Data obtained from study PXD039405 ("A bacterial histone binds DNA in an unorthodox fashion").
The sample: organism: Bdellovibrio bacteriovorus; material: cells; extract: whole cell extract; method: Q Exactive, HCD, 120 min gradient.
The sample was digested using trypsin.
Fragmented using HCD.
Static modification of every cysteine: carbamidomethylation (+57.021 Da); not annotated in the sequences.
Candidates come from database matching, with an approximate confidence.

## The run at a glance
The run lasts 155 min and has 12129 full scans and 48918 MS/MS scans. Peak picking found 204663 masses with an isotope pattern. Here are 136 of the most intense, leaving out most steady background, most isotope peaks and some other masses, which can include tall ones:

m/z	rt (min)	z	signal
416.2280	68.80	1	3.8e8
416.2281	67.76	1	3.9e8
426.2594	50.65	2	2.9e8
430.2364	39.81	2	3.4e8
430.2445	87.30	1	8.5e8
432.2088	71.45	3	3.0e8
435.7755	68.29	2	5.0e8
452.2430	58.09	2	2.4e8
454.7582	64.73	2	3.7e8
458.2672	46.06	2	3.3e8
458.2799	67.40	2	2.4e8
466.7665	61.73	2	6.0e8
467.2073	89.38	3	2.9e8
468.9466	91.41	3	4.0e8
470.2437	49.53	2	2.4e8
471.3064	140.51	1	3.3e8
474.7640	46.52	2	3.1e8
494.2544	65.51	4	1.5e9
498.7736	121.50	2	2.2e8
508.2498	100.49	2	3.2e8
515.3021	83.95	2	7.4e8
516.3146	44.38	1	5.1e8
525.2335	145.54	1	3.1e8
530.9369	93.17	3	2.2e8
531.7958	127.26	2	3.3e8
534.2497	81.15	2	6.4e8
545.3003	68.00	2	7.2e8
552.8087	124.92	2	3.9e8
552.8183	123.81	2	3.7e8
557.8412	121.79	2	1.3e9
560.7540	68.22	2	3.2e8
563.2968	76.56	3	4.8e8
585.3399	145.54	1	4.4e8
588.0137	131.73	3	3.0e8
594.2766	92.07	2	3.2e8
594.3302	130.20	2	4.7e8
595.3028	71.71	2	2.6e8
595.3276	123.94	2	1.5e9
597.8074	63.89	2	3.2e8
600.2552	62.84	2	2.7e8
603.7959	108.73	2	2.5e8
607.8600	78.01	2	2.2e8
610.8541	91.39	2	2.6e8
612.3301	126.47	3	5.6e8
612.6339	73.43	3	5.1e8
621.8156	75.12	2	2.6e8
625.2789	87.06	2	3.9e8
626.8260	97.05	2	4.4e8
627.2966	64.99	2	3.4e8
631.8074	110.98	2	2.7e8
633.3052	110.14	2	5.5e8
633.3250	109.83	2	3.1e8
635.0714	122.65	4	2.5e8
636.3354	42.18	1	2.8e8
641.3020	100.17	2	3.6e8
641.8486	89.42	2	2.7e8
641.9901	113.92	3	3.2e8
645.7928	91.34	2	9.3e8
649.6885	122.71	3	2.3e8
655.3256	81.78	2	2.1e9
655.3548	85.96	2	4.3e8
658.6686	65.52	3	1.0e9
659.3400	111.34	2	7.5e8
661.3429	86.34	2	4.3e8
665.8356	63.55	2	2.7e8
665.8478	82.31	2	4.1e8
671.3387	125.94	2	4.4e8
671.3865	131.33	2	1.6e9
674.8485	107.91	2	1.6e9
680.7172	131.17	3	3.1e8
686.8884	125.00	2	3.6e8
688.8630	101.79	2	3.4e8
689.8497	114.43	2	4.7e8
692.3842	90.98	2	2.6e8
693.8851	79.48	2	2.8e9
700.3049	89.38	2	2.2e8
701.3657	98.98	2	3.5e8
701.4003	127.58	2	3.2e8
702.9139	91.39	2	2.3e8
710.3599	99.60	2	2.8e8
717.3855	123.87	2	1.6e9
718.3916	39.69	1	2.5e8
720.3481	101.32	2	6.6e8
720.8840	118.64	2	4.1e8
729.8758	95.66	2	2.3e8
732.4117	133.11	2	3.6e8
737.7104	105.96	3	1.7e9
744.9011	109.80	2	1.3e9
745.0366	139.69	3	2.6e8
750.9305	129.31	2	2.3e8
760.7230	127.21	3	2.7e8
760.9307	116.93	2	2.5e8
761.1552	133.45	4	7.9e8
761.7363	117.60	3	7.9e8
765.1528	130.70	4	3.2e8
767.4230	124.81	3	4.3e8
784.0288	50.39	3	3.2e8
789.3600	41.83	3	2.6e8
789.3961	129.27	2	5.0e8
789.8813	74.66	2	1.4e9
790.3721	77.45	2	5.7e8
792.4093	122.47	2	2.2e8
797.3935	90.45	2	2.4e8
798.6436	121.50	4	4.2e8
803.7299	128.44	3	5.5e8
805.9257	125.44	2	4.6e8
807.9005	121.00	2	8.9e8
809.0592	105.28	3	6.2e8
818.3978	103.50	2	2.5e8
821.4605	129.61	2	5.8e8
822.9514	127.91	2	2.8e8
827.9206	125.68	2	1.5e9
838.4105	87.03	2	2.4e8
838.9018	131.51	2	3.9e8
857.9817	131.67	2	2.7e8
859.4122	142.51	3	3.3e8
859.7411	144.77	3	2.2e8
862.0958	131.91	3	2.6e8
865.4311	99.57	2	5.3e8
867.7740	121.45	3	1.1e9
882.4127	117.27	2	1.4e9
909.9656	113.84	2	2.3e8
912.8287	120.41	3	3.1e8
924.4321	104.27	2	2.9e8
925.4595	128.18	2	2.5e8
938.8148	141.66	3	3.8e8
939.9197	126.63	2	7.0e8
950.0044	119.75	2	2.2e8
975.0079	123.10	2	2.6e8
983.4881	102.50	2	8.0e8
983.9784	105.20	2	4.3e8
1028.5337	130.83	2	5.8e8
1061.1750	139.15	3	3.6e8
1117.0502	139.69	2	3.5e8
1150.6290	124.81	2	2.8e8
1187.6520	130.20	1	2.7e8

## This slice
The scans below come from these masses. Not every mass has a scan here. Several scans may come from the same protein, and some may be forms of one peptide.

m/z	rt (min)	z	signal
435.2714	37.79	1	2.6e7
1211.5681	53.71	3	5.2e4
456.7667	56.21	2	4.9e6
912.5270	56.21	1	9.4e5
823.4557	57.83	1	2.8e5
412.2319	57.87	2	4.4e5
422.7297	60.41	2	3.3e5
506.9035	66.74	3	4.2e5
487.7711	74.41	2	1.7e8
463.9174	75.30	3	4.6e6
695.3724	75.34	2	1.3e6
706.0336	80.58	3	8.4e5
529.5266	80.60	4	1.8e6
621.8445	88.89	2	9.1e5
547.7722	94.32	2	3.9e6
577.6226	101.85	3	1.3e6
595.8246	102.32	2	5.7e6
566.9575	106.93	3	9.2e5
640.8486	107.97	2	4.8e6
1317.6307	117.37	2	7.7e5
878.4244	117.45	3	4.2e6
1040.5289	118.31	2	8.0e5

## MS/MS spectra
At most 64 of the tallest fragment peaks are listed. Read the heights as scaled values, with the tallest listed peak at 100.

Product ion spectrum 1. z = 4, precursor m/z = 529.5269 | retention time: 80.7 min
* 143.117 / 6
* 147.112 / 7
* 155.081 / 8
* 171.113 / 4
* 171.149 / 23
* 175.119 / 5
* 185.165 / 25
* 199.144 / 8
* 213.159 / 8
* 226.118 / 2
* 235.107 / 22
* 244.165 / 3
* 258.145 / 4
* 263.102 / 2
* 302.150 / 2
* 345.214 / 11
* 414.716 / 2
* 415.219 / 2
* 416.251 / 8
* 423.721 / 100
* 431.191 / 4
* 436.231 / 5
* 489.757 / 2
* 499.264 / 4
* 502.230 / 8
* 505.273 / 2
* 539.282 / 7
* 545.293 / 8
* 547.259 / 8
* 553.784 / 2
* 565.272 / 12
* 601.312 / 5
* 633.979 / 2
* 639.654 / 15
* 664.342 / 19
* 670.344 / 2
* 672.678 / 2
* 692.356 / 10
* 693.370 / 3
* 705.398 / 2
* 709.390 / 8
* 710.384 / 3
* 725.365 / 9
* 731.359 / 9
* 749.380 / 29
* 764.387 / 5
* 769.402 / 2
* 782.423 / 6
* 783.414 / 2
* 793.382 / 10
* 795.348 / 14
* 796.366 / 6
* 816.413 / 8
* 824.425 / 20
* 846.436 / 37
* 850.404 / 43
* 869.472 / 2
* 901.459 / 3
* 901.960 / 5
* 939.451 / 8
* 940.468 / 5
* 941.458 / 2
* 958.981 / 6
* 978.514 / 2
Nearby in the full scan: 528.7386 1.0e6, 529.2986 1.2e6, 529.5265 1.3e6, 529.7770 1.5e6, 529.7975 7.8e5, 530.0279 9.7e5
Proposed peptide: VVDGLGRPLDDKGEVENFR
ID confidence: 0.99
Other contenders: none
From: Flagellum-specific ATP synthase (fliI, Q6MHY3)
Fragment assignments: 171.15: a2, 175.12: y1, 199.14: b2, 436.23: y3, 489.76: y8^2+, 547.26: y9^2+, 565.27: y4, 601.31: y16^3+, 639.65: y17^3+, 664.34: y5, 672.68: y18^3+, 793.38: y6, 816.41: y14^2+, 850.40: y7, 901.46: y16^2+, 901.96: y16^2+ isotope, 958.98: y17^2+, 978.51: y8
Further peaks fit a co-eluting peptide: LVPGFEAPTK, 2+, precursor 529.80. Ions: 147.11: y1, 213.16: b2, 345.21: y3, 416.25: y4, 545.29: y5, 749.38: y7, 846.44: y8

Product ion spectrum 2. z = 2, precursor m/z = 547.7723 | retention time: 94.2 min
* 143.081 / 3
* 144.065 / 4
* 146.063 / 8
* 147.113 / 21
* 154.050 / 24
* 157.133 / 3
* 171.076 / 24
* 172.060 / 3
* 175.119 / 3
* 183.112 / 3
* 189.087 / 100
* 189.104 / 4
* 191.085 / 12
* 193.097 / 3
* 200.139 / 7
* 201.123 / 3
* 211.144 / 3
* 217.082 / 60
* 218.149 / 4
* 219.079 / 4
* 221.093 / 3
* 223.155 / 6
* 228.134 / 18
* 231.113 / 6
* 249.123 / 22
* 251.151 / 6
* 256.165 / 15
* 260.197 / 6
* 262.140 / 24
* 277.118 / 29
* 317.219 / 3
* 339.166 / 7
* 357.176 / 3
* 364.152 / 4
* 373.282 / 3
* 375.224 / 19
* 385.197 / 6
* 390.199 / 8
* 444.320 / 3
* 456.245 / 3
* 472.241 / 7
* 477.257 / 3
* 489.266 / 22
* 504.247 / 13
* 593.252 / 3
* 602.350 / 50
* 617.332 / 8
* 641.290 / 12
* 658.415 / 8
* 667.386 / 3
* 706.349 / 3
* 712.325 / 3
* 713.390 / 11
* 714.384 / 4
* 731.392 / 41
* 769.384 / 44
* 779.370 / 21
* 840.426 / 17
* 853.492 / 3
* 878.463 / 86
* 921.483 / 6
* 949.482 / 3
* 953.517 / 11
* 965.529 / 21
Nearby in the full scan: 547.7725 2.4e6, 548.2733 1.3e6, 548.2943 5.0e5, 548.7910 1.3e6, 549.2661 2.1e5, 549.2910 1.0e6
Proposed peptide: SEFELNLDK
ID confidence: 0.99
Other contenders: none
From: Flagellum-specific ATP synthase (fliI, Q6MHY3)
Fragment assignments: 147.11: y1, 189.09: a2, 200.14: internal-LN-CO, 217.08: b2, 228.13: internal-LN, 249.12: internal-EF-CO, 262.14: y2, 277.12: internal-EF, 339.17: internal-ELN-H2O, 357.18: internal-ELN, 364.15: b3, 375.22: y3, 390.20: internal-FEL, 456.25: internal-LNLD, 472.24: y4-NH3, 489.27: y4, 504.25: internal-FELN, 602.35: y5, 731.39: y6, 878.46: y7

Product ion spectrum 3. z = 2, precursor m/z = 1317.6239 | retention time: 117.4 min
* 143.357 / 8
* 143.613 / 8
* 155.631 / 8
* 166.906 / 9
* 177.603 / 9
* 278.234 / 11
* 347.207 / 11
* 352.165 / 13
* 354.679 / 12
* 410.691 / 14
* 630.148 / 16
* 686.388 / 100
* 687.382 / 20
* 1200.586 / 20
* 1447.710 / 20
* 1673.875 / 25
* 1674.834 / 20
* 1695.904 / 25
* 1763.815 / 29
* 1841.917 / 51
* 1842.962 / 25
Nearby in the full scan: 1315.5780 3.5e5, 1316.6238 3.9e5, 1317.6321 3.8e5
Proposed peptide: VACQ(+0.98)TACPAGGIVFGDLNDPNSAVAK via the M+1 peak
ID confidence: 0.35
Other contenders: VACQTACPAGGIVFGDLNDPNSAVAK via the M+2 peak, 0.15; VACQTACPAGGIVFGDLN(+0.98)DPNSAVAK via the M+1 peak, 0.10
The 1 Da shift has two readings: isotope or deamidation.
From: Molybdopterin oxidoreductase, iron-sulfur binding subunit (hmoA, Q6MML9), if the peptide is right
Fragment assignments under the best match: 686.39: y7, 1200.59: y12, 1673.88: y17, 1841.92: y19

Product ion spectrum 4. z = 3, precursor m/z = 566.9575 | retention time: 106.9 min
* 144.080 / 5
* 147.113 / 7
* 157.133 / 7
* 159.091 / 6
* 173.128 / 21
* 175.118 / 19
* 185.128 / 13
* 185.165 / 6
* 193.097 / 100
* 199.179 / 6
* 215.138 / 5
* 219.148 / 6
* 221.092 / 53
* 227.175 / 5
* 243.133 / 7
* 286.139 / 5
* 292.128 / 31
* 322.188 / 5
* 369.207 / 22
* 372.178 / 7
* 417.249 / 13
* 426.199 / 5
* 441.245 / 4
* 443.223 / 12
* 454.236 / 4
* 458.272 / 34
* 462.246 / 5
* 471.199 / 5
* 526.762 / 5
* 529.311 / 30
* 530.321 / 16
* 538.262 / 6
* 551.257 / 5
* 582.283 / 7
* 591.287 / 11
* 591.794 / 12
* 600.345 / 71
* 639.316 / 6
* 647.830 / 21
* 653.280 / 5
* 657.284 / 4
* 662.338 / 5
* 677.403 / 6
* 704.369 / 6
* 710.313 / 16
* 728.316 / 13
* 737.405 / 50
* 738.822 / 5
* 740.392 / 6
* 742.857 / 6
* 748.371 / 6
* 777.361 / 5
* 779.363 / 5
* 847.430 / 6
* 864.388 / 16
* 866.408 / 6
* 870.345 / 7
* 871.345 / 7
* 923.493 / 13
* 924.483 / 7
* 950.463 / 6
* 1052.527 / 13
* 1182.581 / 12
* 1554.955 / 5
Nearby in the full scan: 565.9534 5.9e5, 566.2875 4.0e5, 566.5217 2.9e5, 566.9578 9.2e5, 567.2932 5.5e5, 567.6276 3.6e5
Proposed peptide: GYALLEEWHAAPSVR
ID confidence: 0.99
Other contenders: none
From: Molybdopterin oxidoreductase, iron-sulfur binding subunit (hmoA, Q6MML9)
Fragment assignments: 157.13: internal-AL-CO, 159.09: immonium W, 175.12: y1, 185.13: internal-AL, 193.10: a2, 199.18: internal-LL-CO, 215.14: internal-LE-CO, 221.09: b2, 227.18: internal-LL, 243.13: internal-LE, 292.13: b3, 369.21: y7^2+, 372.18: internal-LEE, 441.25: y4-NH3, 458.27: y4, 462.25: y8^2+, 526.76: y9^2+, 529.31: y5, 582.28: y10-H2O^2+, 591.29: y10^2+, 600.35: y6, 639.32: y11-NH3^2+, 647.83: y11^2+, 704.37: y12^2+, 737.41: y7, 923.49: y8, 1052.53: y9

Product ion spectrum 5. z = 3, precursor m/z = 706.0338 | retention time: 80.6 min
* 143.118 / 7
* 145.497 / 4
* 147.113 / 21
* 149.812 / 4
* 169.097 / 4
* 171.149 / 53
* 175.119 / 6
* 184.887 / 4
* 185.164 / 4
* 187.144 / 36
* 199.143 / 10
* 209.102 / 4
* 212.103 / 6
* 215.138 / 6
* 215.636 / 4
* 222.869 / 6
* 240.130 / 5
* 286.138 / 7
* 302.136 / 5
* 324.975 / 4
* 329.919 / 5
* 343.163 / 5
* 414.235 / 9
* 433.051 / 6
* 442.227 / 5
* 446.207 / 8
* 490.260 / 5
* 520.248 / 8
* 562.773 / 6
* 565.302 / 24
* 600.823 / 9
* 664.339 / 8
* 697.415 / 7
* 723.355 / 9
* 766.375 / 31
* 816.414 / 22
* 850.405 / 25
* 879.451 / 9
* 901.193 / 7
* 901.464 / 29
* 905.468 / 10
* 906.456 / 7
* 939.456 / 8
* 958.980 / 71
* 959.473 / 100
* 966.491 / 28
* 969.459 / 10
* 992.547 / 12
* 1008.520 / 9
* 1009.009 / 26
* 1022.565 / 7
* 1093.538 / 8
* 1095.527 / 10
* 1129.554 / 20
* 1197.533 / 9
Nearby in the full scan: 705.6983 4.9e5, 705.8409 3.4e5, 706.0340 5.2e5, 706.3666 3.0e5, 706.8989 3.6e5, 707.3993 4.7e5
Proposed peptide: VVDGLGRPLDDKGEVENFR via the M+1 peak
ID confidence: 0.90
Other contenders: none
From: Flagellum-specific ATP synthase (fliI, Q6MHY3)
Fragment assignments: 171.15: a2, 175.12: y1, 199.14: b2, 286.14: internal-DGL, 343.16: internal-VEN, 414.24: internal-KGEV, 664.34: y5, 816.41: y14^2+, 850.41: y7, 901.46: y16^2+, 958.98: y17^2+, 959.47: y17^2+ isotope, 1008.52: y18^2+, 1022.57: b10, 1093.54: y9

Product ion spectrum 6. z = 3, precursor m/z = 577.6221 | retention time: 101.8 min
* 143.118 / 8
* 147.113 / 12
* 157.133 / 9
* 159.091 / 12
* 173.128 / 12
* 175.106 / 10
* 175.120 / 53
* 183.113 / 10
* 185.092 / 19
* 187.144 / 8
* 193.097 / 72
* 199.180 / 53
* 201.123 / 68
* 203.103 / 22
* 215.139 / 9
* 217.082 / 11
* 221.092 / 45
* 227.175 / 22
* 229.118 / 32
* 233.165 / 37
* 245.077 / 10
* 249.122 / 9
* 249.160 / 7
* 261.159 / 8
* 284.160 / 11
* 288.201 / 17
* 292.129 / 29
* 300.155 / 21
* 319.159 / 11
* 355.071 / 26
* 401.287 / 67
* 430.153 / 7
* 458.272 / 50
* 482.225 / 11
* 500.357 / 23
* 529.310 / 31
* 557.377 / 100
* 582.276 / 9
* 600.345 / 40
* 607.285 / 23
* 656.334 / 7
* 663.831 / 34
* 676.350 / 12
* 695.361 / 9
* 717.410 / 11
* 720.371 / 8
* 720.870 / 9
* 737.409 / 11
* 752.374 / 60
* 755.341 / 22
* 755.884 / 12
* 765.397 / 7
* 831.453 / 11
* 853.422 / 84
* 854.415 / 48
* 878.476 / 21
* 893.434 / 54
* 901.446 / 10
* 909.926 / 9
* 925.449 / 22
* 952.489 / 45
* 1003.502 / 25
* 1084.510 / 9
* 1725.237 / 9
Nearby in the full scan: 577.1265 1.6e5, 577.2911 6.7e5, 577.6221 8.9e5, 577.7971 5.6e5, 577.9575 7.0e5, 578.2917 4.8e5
Compared with scan 4, the neutral mass is about 31.99 Da heavier. Shared peaks include that scan's b2, b3, y1, y4, y5, y6 and y7. Shifted by that mass, divided by the ion's charge: that scan's y9 to 1084.51, y10^2+ to 607.29, y11^2+ to 663.83, y12^2+ to 720.37.
Proposed peptide: GYALLEEW(+31.99)HAAPSVR
ID confidence: 0.85
Other contenders: none
From: Molybdopterin oxidoreductase, iron-sulfur binding subunit (hmoA, Q6MML9)
Fragment assignments: 159.09: immonium W, 175.12: y1, 193.10: a2, 221.09: b2, 284.16: internal-PSV, 292.13: b3, 458.27: y4, 529.31: y5, 600.35: y6, 607.29: y10^2+, 663.83: y11^2+, 720.37: y12^2+, 720.87: y12^2+ isotope, 737.41: y7, 755.88: y13^2+, 1084.51: y9

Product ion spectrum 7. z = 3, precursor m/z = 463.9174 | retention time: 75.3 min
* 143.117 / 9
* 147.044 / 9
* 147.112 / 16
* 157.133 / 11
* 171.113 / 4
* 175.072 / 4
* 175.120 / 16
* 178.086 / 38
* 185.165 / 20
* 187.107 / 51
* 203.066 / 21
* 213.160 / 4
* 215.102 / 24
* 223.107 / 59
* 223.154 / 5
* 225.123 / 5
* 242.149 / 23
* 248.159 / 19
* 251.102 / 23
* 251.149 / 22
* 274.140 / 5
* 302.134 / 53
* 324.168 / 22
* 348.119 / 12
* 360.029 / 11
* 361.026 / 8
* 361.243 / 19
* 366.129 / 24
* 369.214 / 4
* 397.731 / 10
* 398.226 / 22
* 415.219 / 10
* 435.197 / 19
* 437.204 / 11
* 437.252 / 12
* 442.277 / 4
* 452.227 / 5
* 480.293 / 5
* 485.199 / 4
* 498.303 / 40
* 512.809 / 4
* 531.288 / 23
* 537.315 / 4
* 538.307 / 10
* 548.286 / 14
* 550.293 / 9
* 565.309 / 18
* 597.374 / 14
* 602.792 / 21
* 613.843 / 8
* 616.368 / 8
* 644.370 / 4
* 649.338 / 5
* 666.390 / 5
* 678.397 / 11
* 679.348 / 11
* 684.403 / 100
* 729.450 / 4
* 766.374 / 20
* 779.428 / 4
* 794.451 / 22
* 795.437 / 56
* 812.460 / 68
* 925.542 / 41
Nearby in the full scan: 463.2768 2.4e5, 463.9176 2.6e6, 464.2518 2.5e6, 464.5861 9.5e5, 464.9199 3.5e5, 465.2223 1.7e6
Proposed peptide: YSDVIQSVHLTK
ID confidence: 0.99
Other contenders: none
From: Flagellum-specific ATP synthase (fliI, Q6MHY3)
Fragment assignments: 147.11: y1, 175.07: internal-SD-CO, 185.17: internal-VI-CO, 187.11: internal-SV, 203.07: internal-SD, 213.16: internal-VI, 215.10: internal-DV, 223.11: a2, 223.15: internal-HL-CO, 242.15: internal-IQ, 248.16: y2, 251.10: b2, 251.15: internal-HL, 302.13: internal-SDV, 324.17: internal-SVH, 348.12: b3-H2O, 361.24: y3, 366.13: b3, 397.73: y7-H2O^2+, 398.23: y7-NH3^2+, 415.22: internal-SDVI, 437.25: internal-SVHL, 452.23: internal-QSVH, 480.29: y4-H2O, 498.30: y4, 512.81: y9^2+, 597.37: y5, 613.84: y11^2+, 666.39: y6-H2O, 684.40: y6, 794.45: y7-H2O, 795.44: y7-NH3, 812.46: y7, 925.54: y8

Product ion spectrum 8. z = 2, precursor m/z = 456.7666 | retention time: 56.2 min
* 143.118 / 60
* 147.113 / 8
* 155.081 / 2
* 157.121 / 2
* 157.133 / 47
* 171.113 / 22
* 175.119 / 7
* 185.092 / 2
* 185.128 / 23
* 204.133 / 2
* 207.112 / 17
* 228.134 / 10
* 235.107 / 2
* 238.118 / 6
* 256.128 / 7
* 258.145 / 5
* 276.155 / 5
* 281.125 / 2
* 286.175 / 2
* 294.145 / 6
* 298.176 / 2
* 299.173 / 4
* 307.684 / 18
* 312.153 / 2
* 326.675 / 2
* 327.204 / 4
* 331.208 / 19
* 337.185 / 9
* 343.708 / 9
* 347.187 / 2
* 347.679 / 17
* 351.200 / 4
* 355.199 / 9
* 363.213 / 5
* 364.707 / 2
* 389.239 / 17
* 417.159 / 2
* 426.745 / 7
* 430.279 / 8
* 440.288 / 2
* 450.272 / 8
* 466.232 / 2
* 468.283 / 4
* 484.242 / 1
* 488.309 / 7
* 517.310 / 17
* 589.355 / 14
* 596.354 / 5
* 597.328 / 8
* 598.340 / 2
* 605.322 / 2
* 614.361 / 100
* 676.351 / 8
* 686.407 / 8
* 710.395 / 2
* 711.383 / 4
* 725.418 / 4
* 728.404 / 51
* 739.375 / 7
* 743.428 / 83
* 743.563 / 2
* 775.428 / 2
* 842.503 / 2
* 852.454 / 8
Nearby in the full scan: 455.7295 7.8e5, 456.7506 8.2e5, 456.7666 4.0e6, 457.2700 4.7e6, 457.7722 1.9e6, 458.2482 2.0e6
Proposed peptide: ALNPSVGVR
ID confidence: 0.99
Other contenders: none
From: Molybdopterin oxidoreductase, iron-sulfur binding subunit (hmoA, Q6MML9)
Fragment assignments: 157.13: a2, 175.12: y1, 185.09: internal-PS, 185.13: b2, 228.13: internal-LN, 299.17: b3, 307.68: y6^2+, 331.21: y3, 364.71: y7^2+, 430.28: y4, 466.23: b5-NH3, 517.31: y5, 596.35: y6-H2O, 614.36: y6, 710.40: y7-H2O, 711.38: y7-NH3, 728.40: y7

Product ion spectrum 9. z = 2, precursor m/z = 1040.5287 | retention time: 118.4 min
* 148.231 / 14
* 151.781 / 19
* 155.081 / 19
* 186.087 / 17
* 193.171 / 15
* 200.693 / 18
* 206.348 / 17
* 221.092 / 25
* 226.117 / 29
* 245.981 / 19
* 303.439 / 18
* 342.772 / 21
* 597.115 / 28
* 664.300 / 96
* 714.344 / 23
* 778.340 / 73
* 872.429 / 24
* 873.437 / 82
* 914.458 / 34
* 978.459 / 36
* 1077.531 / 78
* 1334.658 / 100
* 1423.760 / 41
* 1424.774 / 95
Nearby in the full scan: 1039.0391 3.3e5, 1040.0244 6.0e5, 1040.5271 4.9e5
Proposed peptide: GYLPGASVGSIVSINPSGM(+15.99)EK via the M+1 peak
ID confidence: 0.90
Other contenders: none
From: Flagellum-specific ATP synthase (fliI, Q6MHY3)
Fragment assignments: 155.08: internal-PG, 221.09: b2, 226.12: internal-PGA, 664.30: y6, 714.34: y7-CH4SO, 778.34: y7, 873.44: y18^2+, 914.46: y9-CH4SO, 978.46: y9, 1077.53: y10, 1334.66: y13

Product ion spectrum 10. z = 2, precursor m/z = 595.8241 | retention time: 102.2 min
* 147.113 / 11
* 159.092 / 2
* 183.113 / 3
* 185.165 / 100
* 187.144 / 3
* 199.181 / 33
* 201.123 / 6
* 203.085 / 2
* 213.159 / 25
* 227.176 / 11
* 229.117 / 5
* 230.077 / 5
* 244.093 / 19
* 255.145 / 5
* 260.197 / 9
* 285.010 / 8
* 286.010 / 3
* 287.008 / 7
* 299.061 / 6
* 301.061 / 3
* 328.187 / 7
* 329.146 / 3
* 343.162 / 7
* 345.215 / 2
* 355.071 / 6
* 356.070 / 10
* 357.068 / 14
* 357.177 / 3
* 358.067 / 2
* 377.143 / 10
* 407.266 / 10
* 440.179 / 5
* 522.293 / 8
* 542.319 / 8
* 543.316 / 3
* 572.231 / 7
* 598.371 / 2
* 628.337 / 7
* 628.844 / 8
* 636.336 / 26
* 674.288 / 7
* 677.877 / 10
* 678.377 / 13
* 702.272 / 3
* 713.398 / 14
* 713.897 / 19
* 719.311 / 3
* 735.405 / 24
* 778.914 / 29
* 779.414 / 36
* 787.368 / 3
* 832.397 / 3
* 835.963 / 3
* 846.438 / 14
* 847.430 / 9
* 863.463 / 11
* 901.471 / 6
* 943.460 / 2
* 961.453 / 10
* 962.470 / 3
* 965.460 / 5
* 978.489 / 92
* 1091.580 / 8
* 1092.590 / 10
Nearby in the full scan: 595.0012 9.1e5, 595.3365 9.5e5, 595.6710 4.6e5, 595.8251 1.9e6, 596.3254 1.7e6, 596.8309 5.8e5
Proposed peptide: VIDQVNDFLK
ID confidence: 0.99
Other contenders: none
From: Flagellum-specific ATP synthase (fliI, Q6MHY3)
Fragment assignments: 147.11: y1, 185.17: a2, 201.12: internal-ID-CO, 213.16: b2, 229.12: internal-ID, 230.08: internal-ND, 244.09: internal-DQ, 260.20: y2, 328.19: b3, 329.15: internal-VND, 343.16: internal-DQV, 357.18: internal-IDQ, 377.14: internal-NDF, 407.27: y3, 522.29: y4, 636.34: y5, 735.41: y6, 846.44: y7-NH3, 863.46: y7, 978.49: y8, 1091.58: y9, 1092.59: y9 isotope

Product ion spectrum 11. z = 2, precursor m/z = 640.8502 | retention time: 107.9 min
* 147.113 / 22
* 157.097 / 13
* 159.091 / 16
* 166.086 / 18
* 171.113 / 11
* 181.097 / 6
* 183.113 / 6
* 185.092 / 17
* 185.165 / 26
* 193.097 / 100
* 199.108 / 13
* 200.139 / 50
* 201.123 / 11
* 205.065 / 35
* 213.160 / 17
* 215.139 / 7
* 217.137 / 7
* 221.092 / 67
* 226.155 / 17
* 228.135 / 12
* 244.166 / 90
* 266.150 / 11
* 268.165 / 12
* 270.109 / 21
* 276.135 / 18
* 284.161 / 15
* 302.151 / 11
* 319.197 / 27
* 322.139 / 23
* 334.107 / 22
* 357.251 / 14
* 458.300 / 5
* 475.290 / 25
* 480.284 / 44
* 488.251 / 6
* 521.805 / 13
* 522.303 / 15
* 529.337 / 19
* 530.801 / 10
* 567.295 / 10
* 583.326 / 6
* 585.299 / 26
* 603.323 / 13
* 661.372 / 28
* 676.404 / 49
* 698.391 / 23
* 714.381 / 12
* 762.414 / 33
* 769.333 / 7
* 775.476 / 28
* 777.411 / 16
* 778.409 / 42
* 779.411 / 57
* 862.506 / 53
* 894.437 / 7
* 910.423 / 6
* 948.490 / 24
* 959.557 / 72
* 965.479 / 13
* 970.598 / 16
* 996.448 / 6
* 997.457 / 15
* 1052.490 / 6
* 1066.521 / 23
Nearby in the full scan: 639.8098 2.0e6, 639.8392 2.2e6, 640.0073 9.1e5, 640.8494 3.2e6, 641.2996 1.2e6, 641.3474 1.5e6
Proposed peptide: GYTPSVFATLPK
ID confidence: 0.99
Other contenders: none
From: Flagellum-specific ATP synthase (fliI, Q6MHY3)
Fragment assignments: 147.11: y1, 157.10: internal-PS-CO, 171.11: internal-TP-CO, 181.10: internal-TP-H2O, 185.09: internal-PS, 193.10: a2, 199.11: internal-TP, 215.14: internal-TL, 221.09: b2, 226.16: y2-H2O, 244.17: y2, 266.15: internal-PSV-H2O, 284.16: internal-PSV, 322.14: b3, 357.25: y3, 458.30: y4, 480.28: y9^2+, 521.81: y10-H2O^2+, 522.30: y10-H2O^2+ isotope, 529.34: y5, 530.80: y10^2+, 603.32: y11-H2O^2+, 676.40: y6, 775.48: y7, 862.51: y8, 959.56: y9
Further peaks fit a co-eluting peptide: M(+15.99)GEWTWGVTAK, 2+, precursor 641.30. Ions: 205.07: b2, 319.20: y3, 334.11: b3, 475.29: y5, 661.37: y6, 762.41: y7, 948.49: y8

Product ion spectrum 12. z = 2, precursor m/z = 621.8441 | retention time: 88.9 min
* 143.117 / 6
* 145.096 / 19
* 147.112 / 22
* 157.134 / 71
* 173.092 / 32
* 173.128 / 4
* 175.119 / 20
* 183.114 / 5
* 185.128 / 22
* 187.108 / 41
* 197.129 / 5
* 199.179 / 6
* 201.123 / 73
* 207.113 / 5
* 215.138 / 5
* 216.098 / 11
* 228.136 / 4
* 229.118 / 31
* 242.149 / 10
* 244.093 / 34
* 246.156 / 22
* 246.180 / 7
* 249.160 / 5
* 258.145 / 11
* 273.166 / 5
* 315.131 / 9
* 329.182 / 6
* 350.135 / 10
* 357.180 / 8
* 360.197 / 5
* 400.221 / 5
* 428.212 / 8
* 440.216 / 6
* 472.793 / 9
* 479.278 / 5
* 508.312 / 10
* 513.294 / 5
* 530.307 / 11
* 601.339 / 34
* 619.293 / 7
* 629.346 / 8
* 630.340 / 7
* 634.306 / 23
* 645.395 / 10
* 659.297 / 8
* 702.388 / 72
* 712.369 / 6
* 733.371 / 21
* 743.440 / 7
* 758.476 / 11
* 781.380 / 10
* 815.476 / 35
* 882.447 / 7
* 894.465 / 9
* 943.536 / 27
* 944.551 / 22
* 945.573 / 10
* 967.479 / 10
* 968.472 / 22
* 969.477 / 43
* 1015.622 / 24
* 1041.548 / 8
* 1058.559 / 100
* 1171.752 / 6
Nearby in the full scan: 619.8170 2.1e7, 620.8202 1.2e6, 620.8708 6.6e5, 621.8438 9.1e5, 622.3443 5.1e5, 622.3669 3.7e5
Proposed peptide: AIN(+0.98)GALTAGLGQR
ID confidence: 0.99
Other contenders: none
From: Flagellum-specific ATP synthase (fliI, Q6MHY3)
Fragment assignments: 157.13: a2, 175.12: y1, 185.13: b2, 228.14: internal-GLG, 242.15: internal-GAL, 244.09: internal-N(+0.98)GA, 329.18: a4, 357.18: b4, 360.20: y3, 400.22: a5, 428.21: b5, 530.31: y5, 601.34: y6, 702.39: y7, 815.48: y8, 943.54: y10, 1041.55: y11-NH3, 1058.56: y11

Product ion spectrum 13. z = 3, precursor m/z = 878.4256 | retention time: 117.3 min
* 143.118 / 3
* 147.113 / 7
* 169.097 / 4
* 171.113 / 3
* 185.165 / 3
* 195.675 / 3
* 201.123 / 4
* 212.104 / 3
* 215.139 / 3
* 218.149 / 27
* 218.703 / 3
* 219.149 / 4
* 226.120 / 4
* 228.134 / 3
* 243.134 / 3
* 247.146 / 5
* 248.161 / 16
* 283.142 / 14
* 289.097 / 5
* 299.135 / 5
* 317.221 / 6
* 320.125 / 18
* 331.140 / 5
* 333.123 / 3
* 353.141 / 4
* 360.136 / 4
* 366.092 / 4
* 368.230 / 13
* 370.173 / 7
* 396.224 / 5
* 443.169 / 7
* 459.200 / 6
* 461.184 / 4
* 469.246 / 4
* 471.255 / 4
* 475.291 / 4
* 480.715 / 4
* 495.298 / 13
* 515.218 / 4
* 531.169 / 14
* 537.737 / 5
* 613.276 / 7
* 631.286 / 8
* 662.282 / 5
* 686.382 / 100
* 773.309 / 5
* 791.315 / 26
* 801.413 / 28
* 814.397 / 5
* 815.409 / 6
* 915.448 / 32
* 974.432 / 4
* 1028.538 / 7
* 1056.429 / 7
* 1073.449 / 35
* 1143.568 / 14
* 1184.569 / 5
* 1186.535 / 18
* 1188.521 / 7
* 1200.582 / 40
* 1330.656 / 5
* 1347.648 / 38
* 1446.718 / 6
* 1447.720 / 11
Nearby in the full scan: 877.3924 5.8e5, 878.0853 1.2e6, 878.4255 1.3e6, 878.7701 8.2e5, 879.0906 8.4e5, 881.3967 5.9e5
Proposed peptide: VACQTACPAGGIVFGDLNDPNSAVAK via the M+1 peak
ID confidence: 0.99
Other contenders: none
From: Molybdopterin oxidoreductase, iron-sulfur binding subunit (hmoA, Q6MML9)
Fragment assignments: 143.12: a2, 147.11: y1, 169.10: internal-PA, 171.11: b2, 201.12: y2-NH3, 212.10: internal-PN, 218.15: y2, 219.15: internal-VF-CO, 226.12: internal-PAG, 228.13: internal-LN, 247.15: internal-VF, 283.14: internal-PAGG, 289.10: internal-CQ, 299.14: internal-PNS, 317.22: y3, 320.13: internal-FGD, 331.14: b3, 333.12: internal-TAC, 370.17: internal-PNSA, 396.22: internal-PAGGI, 459.20: b4, 461.18: internal-ACQT, 475.29: y5, 613.28: b6-H2O, 631.29: b6, 686.38: y7, 773.31: b7-H2O, 791.32: b7, 801.41: y8, 915.45: y9, 1028.54: y10, 1056.43: b11-NH3, 1073.45: b11, 1143.57: y11, 1186.54: b12, 1200.58: y12, 1347.65: y13, 1446.72: y14, 1447.72: y14 isotope

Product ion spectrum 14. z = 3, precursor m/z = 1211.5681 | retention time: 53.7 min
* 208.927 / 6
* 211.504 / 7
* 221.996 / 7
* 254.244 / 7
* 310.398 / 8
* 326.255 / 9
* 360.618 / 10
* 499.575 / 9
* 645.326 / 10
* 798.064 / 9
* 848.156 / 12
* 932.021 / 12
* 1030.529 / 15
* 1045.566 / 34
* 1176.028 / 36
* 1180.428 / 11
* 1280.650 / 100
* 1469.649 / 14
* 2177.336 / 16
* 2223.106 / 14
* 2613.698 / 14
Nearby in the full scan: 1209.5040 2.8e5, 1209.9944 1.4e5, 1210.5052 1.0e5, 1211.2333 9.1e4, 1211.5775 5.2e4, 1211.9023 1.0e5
Proposed peptide: no reliable match

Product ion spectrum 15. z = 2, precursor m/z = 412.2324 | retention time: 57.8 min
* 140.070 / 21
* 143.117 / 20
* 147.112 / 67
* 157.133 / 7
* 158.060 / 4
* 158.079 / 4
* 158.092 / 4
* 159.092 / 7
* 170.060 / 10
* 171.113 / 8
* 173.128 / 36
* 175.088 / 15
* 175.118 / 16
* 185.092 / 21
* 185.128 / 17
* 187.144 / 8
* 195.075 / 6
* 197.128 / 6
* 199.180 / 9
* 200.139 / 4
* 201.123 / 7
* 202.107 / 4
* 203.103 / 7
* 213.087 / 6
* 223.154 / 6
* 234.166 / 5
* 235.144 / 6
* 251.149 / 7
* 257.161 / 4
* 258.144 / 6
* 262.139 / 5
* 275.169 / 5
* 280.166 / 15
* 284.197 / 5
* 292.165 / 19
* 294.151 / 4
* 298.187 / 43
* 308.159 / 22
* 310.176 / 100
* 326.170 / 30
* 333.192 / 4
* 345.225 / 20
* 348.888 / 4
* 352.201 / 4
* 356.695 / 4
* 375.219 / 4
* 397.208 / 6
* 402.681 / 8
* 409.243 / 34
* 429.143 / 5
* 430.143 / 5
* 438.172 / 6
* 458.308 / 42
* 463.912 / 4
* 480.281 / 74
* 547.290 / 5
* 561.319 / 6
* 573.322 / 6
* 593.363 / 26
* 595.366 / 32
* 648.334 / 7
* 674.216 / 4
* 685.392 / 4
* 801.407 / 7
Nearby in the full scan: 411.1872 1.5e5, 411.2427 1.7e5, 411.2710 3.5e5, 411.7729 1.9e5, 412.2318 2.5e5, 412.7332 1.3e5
Proposed peptide: ETLAVYK
ID confidence: 0.95
Other contenders: none
From: Flagellum-specific ATP synthase (fliI, Q6MHY3)
Fragment assignments: 147.11: y1, 203.10: a2, 213.09: b2-H2O, 284.20: internal-LAV, 292.17: y2-H2O, 310.18: y2, 326.17: b3-H2O, 397.21: b4-H2O, 409.24: y3, 480.28: y4, 593.36: y5

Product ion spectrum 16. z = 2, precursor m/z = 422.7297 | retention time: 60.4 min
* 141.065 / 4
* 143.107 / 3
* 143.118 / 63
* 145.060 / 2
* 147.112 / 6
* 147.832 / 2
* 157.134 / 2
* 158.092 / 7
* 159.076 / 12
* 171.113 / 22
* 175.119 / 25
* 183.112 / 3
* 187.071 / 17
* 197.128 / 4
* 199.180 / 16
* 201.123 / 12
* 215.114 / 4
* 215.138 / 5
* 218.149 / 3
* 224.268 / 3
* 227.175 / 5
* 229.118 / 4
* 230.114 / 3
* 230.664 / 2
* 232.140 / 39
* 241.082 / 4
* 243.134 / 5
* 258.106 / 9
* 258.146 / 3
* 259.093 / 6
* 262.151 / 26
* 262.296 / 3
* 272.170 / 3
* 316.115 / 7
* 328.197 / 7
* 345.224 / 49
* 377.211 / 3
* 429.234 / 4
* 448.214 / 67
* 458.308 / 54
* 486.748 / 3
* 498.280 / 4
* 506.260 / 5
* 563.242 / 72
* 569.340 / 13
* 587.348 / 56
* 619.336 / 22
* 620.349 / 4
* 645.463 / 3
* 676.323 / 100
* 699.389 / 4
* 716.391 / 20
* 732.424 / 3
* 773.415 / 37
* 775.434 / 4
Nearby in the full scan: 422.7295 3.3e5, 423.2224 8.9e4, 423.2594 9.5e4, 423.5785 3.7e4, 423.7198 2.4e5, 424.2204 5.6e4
Proposed peptide: AGEELLGR
ID confidence: 0.99
Other contenders: none
From: Flagellum-specific ATP synthase (fliI, Q6MHY3)
Fragment assignments: 158.09: y1-NH3, 175.12: y1, 215.11: y2-NH3, 230.11: a3, 232.14: y2, 258.11: b3, 316.12: internal-GEE, 328.20: y3-NH3, 345.22: y3, 458.31: y4, 569.34: y5-H2O, 587.35: y5, 716.39: y6, 773.42: y7

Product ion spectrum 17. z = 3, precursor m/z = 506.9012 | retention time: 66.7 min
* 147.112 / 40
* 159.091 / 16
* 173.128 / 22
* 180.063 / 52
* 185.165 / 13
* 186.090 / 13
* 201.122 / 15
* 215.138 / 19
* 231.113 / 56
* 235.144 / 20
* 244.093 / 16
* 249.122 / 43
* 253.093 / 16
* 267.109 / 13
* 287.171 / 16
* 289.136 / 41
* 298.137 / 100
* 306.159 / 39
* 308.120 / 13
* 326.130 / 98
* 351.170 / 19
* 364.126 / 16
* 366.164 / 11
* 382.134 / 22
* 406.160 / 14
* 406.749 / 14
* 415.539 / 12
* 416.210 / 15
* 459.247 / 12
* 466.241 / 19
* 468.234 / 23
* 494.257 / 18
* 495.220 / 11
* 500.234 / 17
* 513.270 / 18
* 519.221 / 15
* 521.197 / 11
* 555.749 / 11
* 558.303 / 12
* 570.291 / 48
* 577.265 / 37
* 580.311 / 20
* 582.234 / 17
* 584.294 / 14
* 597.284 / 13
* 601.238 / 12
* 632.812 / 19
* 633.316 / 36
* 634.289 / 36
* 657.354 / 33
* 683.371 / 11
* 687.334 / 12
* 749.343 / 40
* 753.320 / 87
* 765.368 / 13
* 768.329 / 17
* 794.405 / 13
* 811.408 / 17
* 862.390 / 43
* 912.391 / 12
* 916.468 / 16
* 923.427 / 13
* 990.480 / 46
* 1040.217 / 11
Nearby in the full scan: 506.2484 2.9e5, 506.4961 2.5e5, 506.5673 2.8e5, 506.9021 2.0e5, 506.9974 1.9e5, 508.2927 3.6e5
Proposed peptide: EFIEHDLGPEGM(+15.99)K via the M+1 peak
ID confidence: 0.90
Other contenders: none
From: Flagellum-specific ATP synthase (fliI, Q6MHY3)
Fragment assignments: 147.11: y1, 249.12: a2, 287.17: y3-CH4SO, 289.14: y5^2+, 351.17: y3, 364.13: internal-EHD-H2O, 382.13: internal-EHD, 468.23: y9-CH4SO^2+, 495.22: internal-IEHD, 500.23: y9^2+, 513.27: y5-CH4SO, 555.75: y10-H2O^2+, 570.29: y6-CH4SO, 577.27: y5, 634.29: y6, 683.37: y7-CH4SO, 753.32: b6-H2O, 862.39: y8, 923.43: b8-H2O

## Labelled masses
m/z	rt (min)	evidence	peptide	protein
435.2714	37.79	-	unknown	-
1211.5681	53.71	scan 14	unknown	-
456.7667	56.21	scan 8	ALNPSVGVR	hmoA
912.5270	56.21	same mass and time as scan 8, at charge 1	ALNPSVGVR	hmoA
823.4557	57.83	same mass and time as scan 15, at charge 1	ETLAVYK	fliI
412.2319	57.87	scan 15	ETLAVYK	fliI
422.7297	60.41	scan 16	AGEELLGR	fliI
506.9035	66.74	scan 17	EFIEHDLGPEGM(+15.99)K via the M+1 peak	fliI
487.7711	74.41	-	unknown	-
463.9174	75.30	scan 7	YSDVIQSVHLTK	fliI
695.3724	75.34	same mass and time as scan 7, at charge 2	YSDVIQSVHLTK	fliI
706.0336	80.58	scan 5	VVDGLGRPLDDKGEVENFR via the M+1 peak	fliI
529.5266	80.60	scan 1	VVDGLGRPLDDKGEVENFR	fliI
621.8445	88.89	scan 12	AIN(+0.98)GALTAGLGQR	fliI
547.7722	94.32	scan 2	SEFELNLDK	fliI
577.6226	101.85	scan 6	GYALLEEW(+31.99)HAAPSVR	hmoA
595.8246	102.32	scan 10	VIDQVNDFLK	fliI
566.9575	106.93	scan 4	GYALLEEWHAAPSVR	hmoA
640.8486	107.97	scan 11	GYTPSVFATLPK	fliI
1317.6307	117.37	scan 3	VACQ(+0.98)TACPAGGIVFGDLNDPNSAVAK via the M+1 peak (only a guess)	hmoA, if the peptide is right
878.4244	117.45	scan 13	VACQTACPAGGIVFGDLNDPNSAVAK via the M+1 peak	hmoA
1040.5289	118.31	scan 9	GYLPGASVGSIVSINPSGM(+15.99)EK via the M+1 peak	fliI

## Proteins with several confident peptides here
- Scans 1, 2, 5, 7, 9, 10, 11, 12, 15, 16 and 17: 10 peptides of Flagellum-specific ATP synthase (fliI, Q6MHY3). These scans cover residues 2-22, 37-57, 99-125, 152-164, 205-217, 283-294, 379-385 and 410-419 of its 442 residues.
- Scans 4, 6, 8 and 13: 3 peptides of Molybdopterin oxidoreductase, iron-sulfur binding subunit (hmoA, Q6MML9). These scans cover residues 914-922, 958-983 and 991-1005 of its 1033 residues. Scan 3 may belong here too.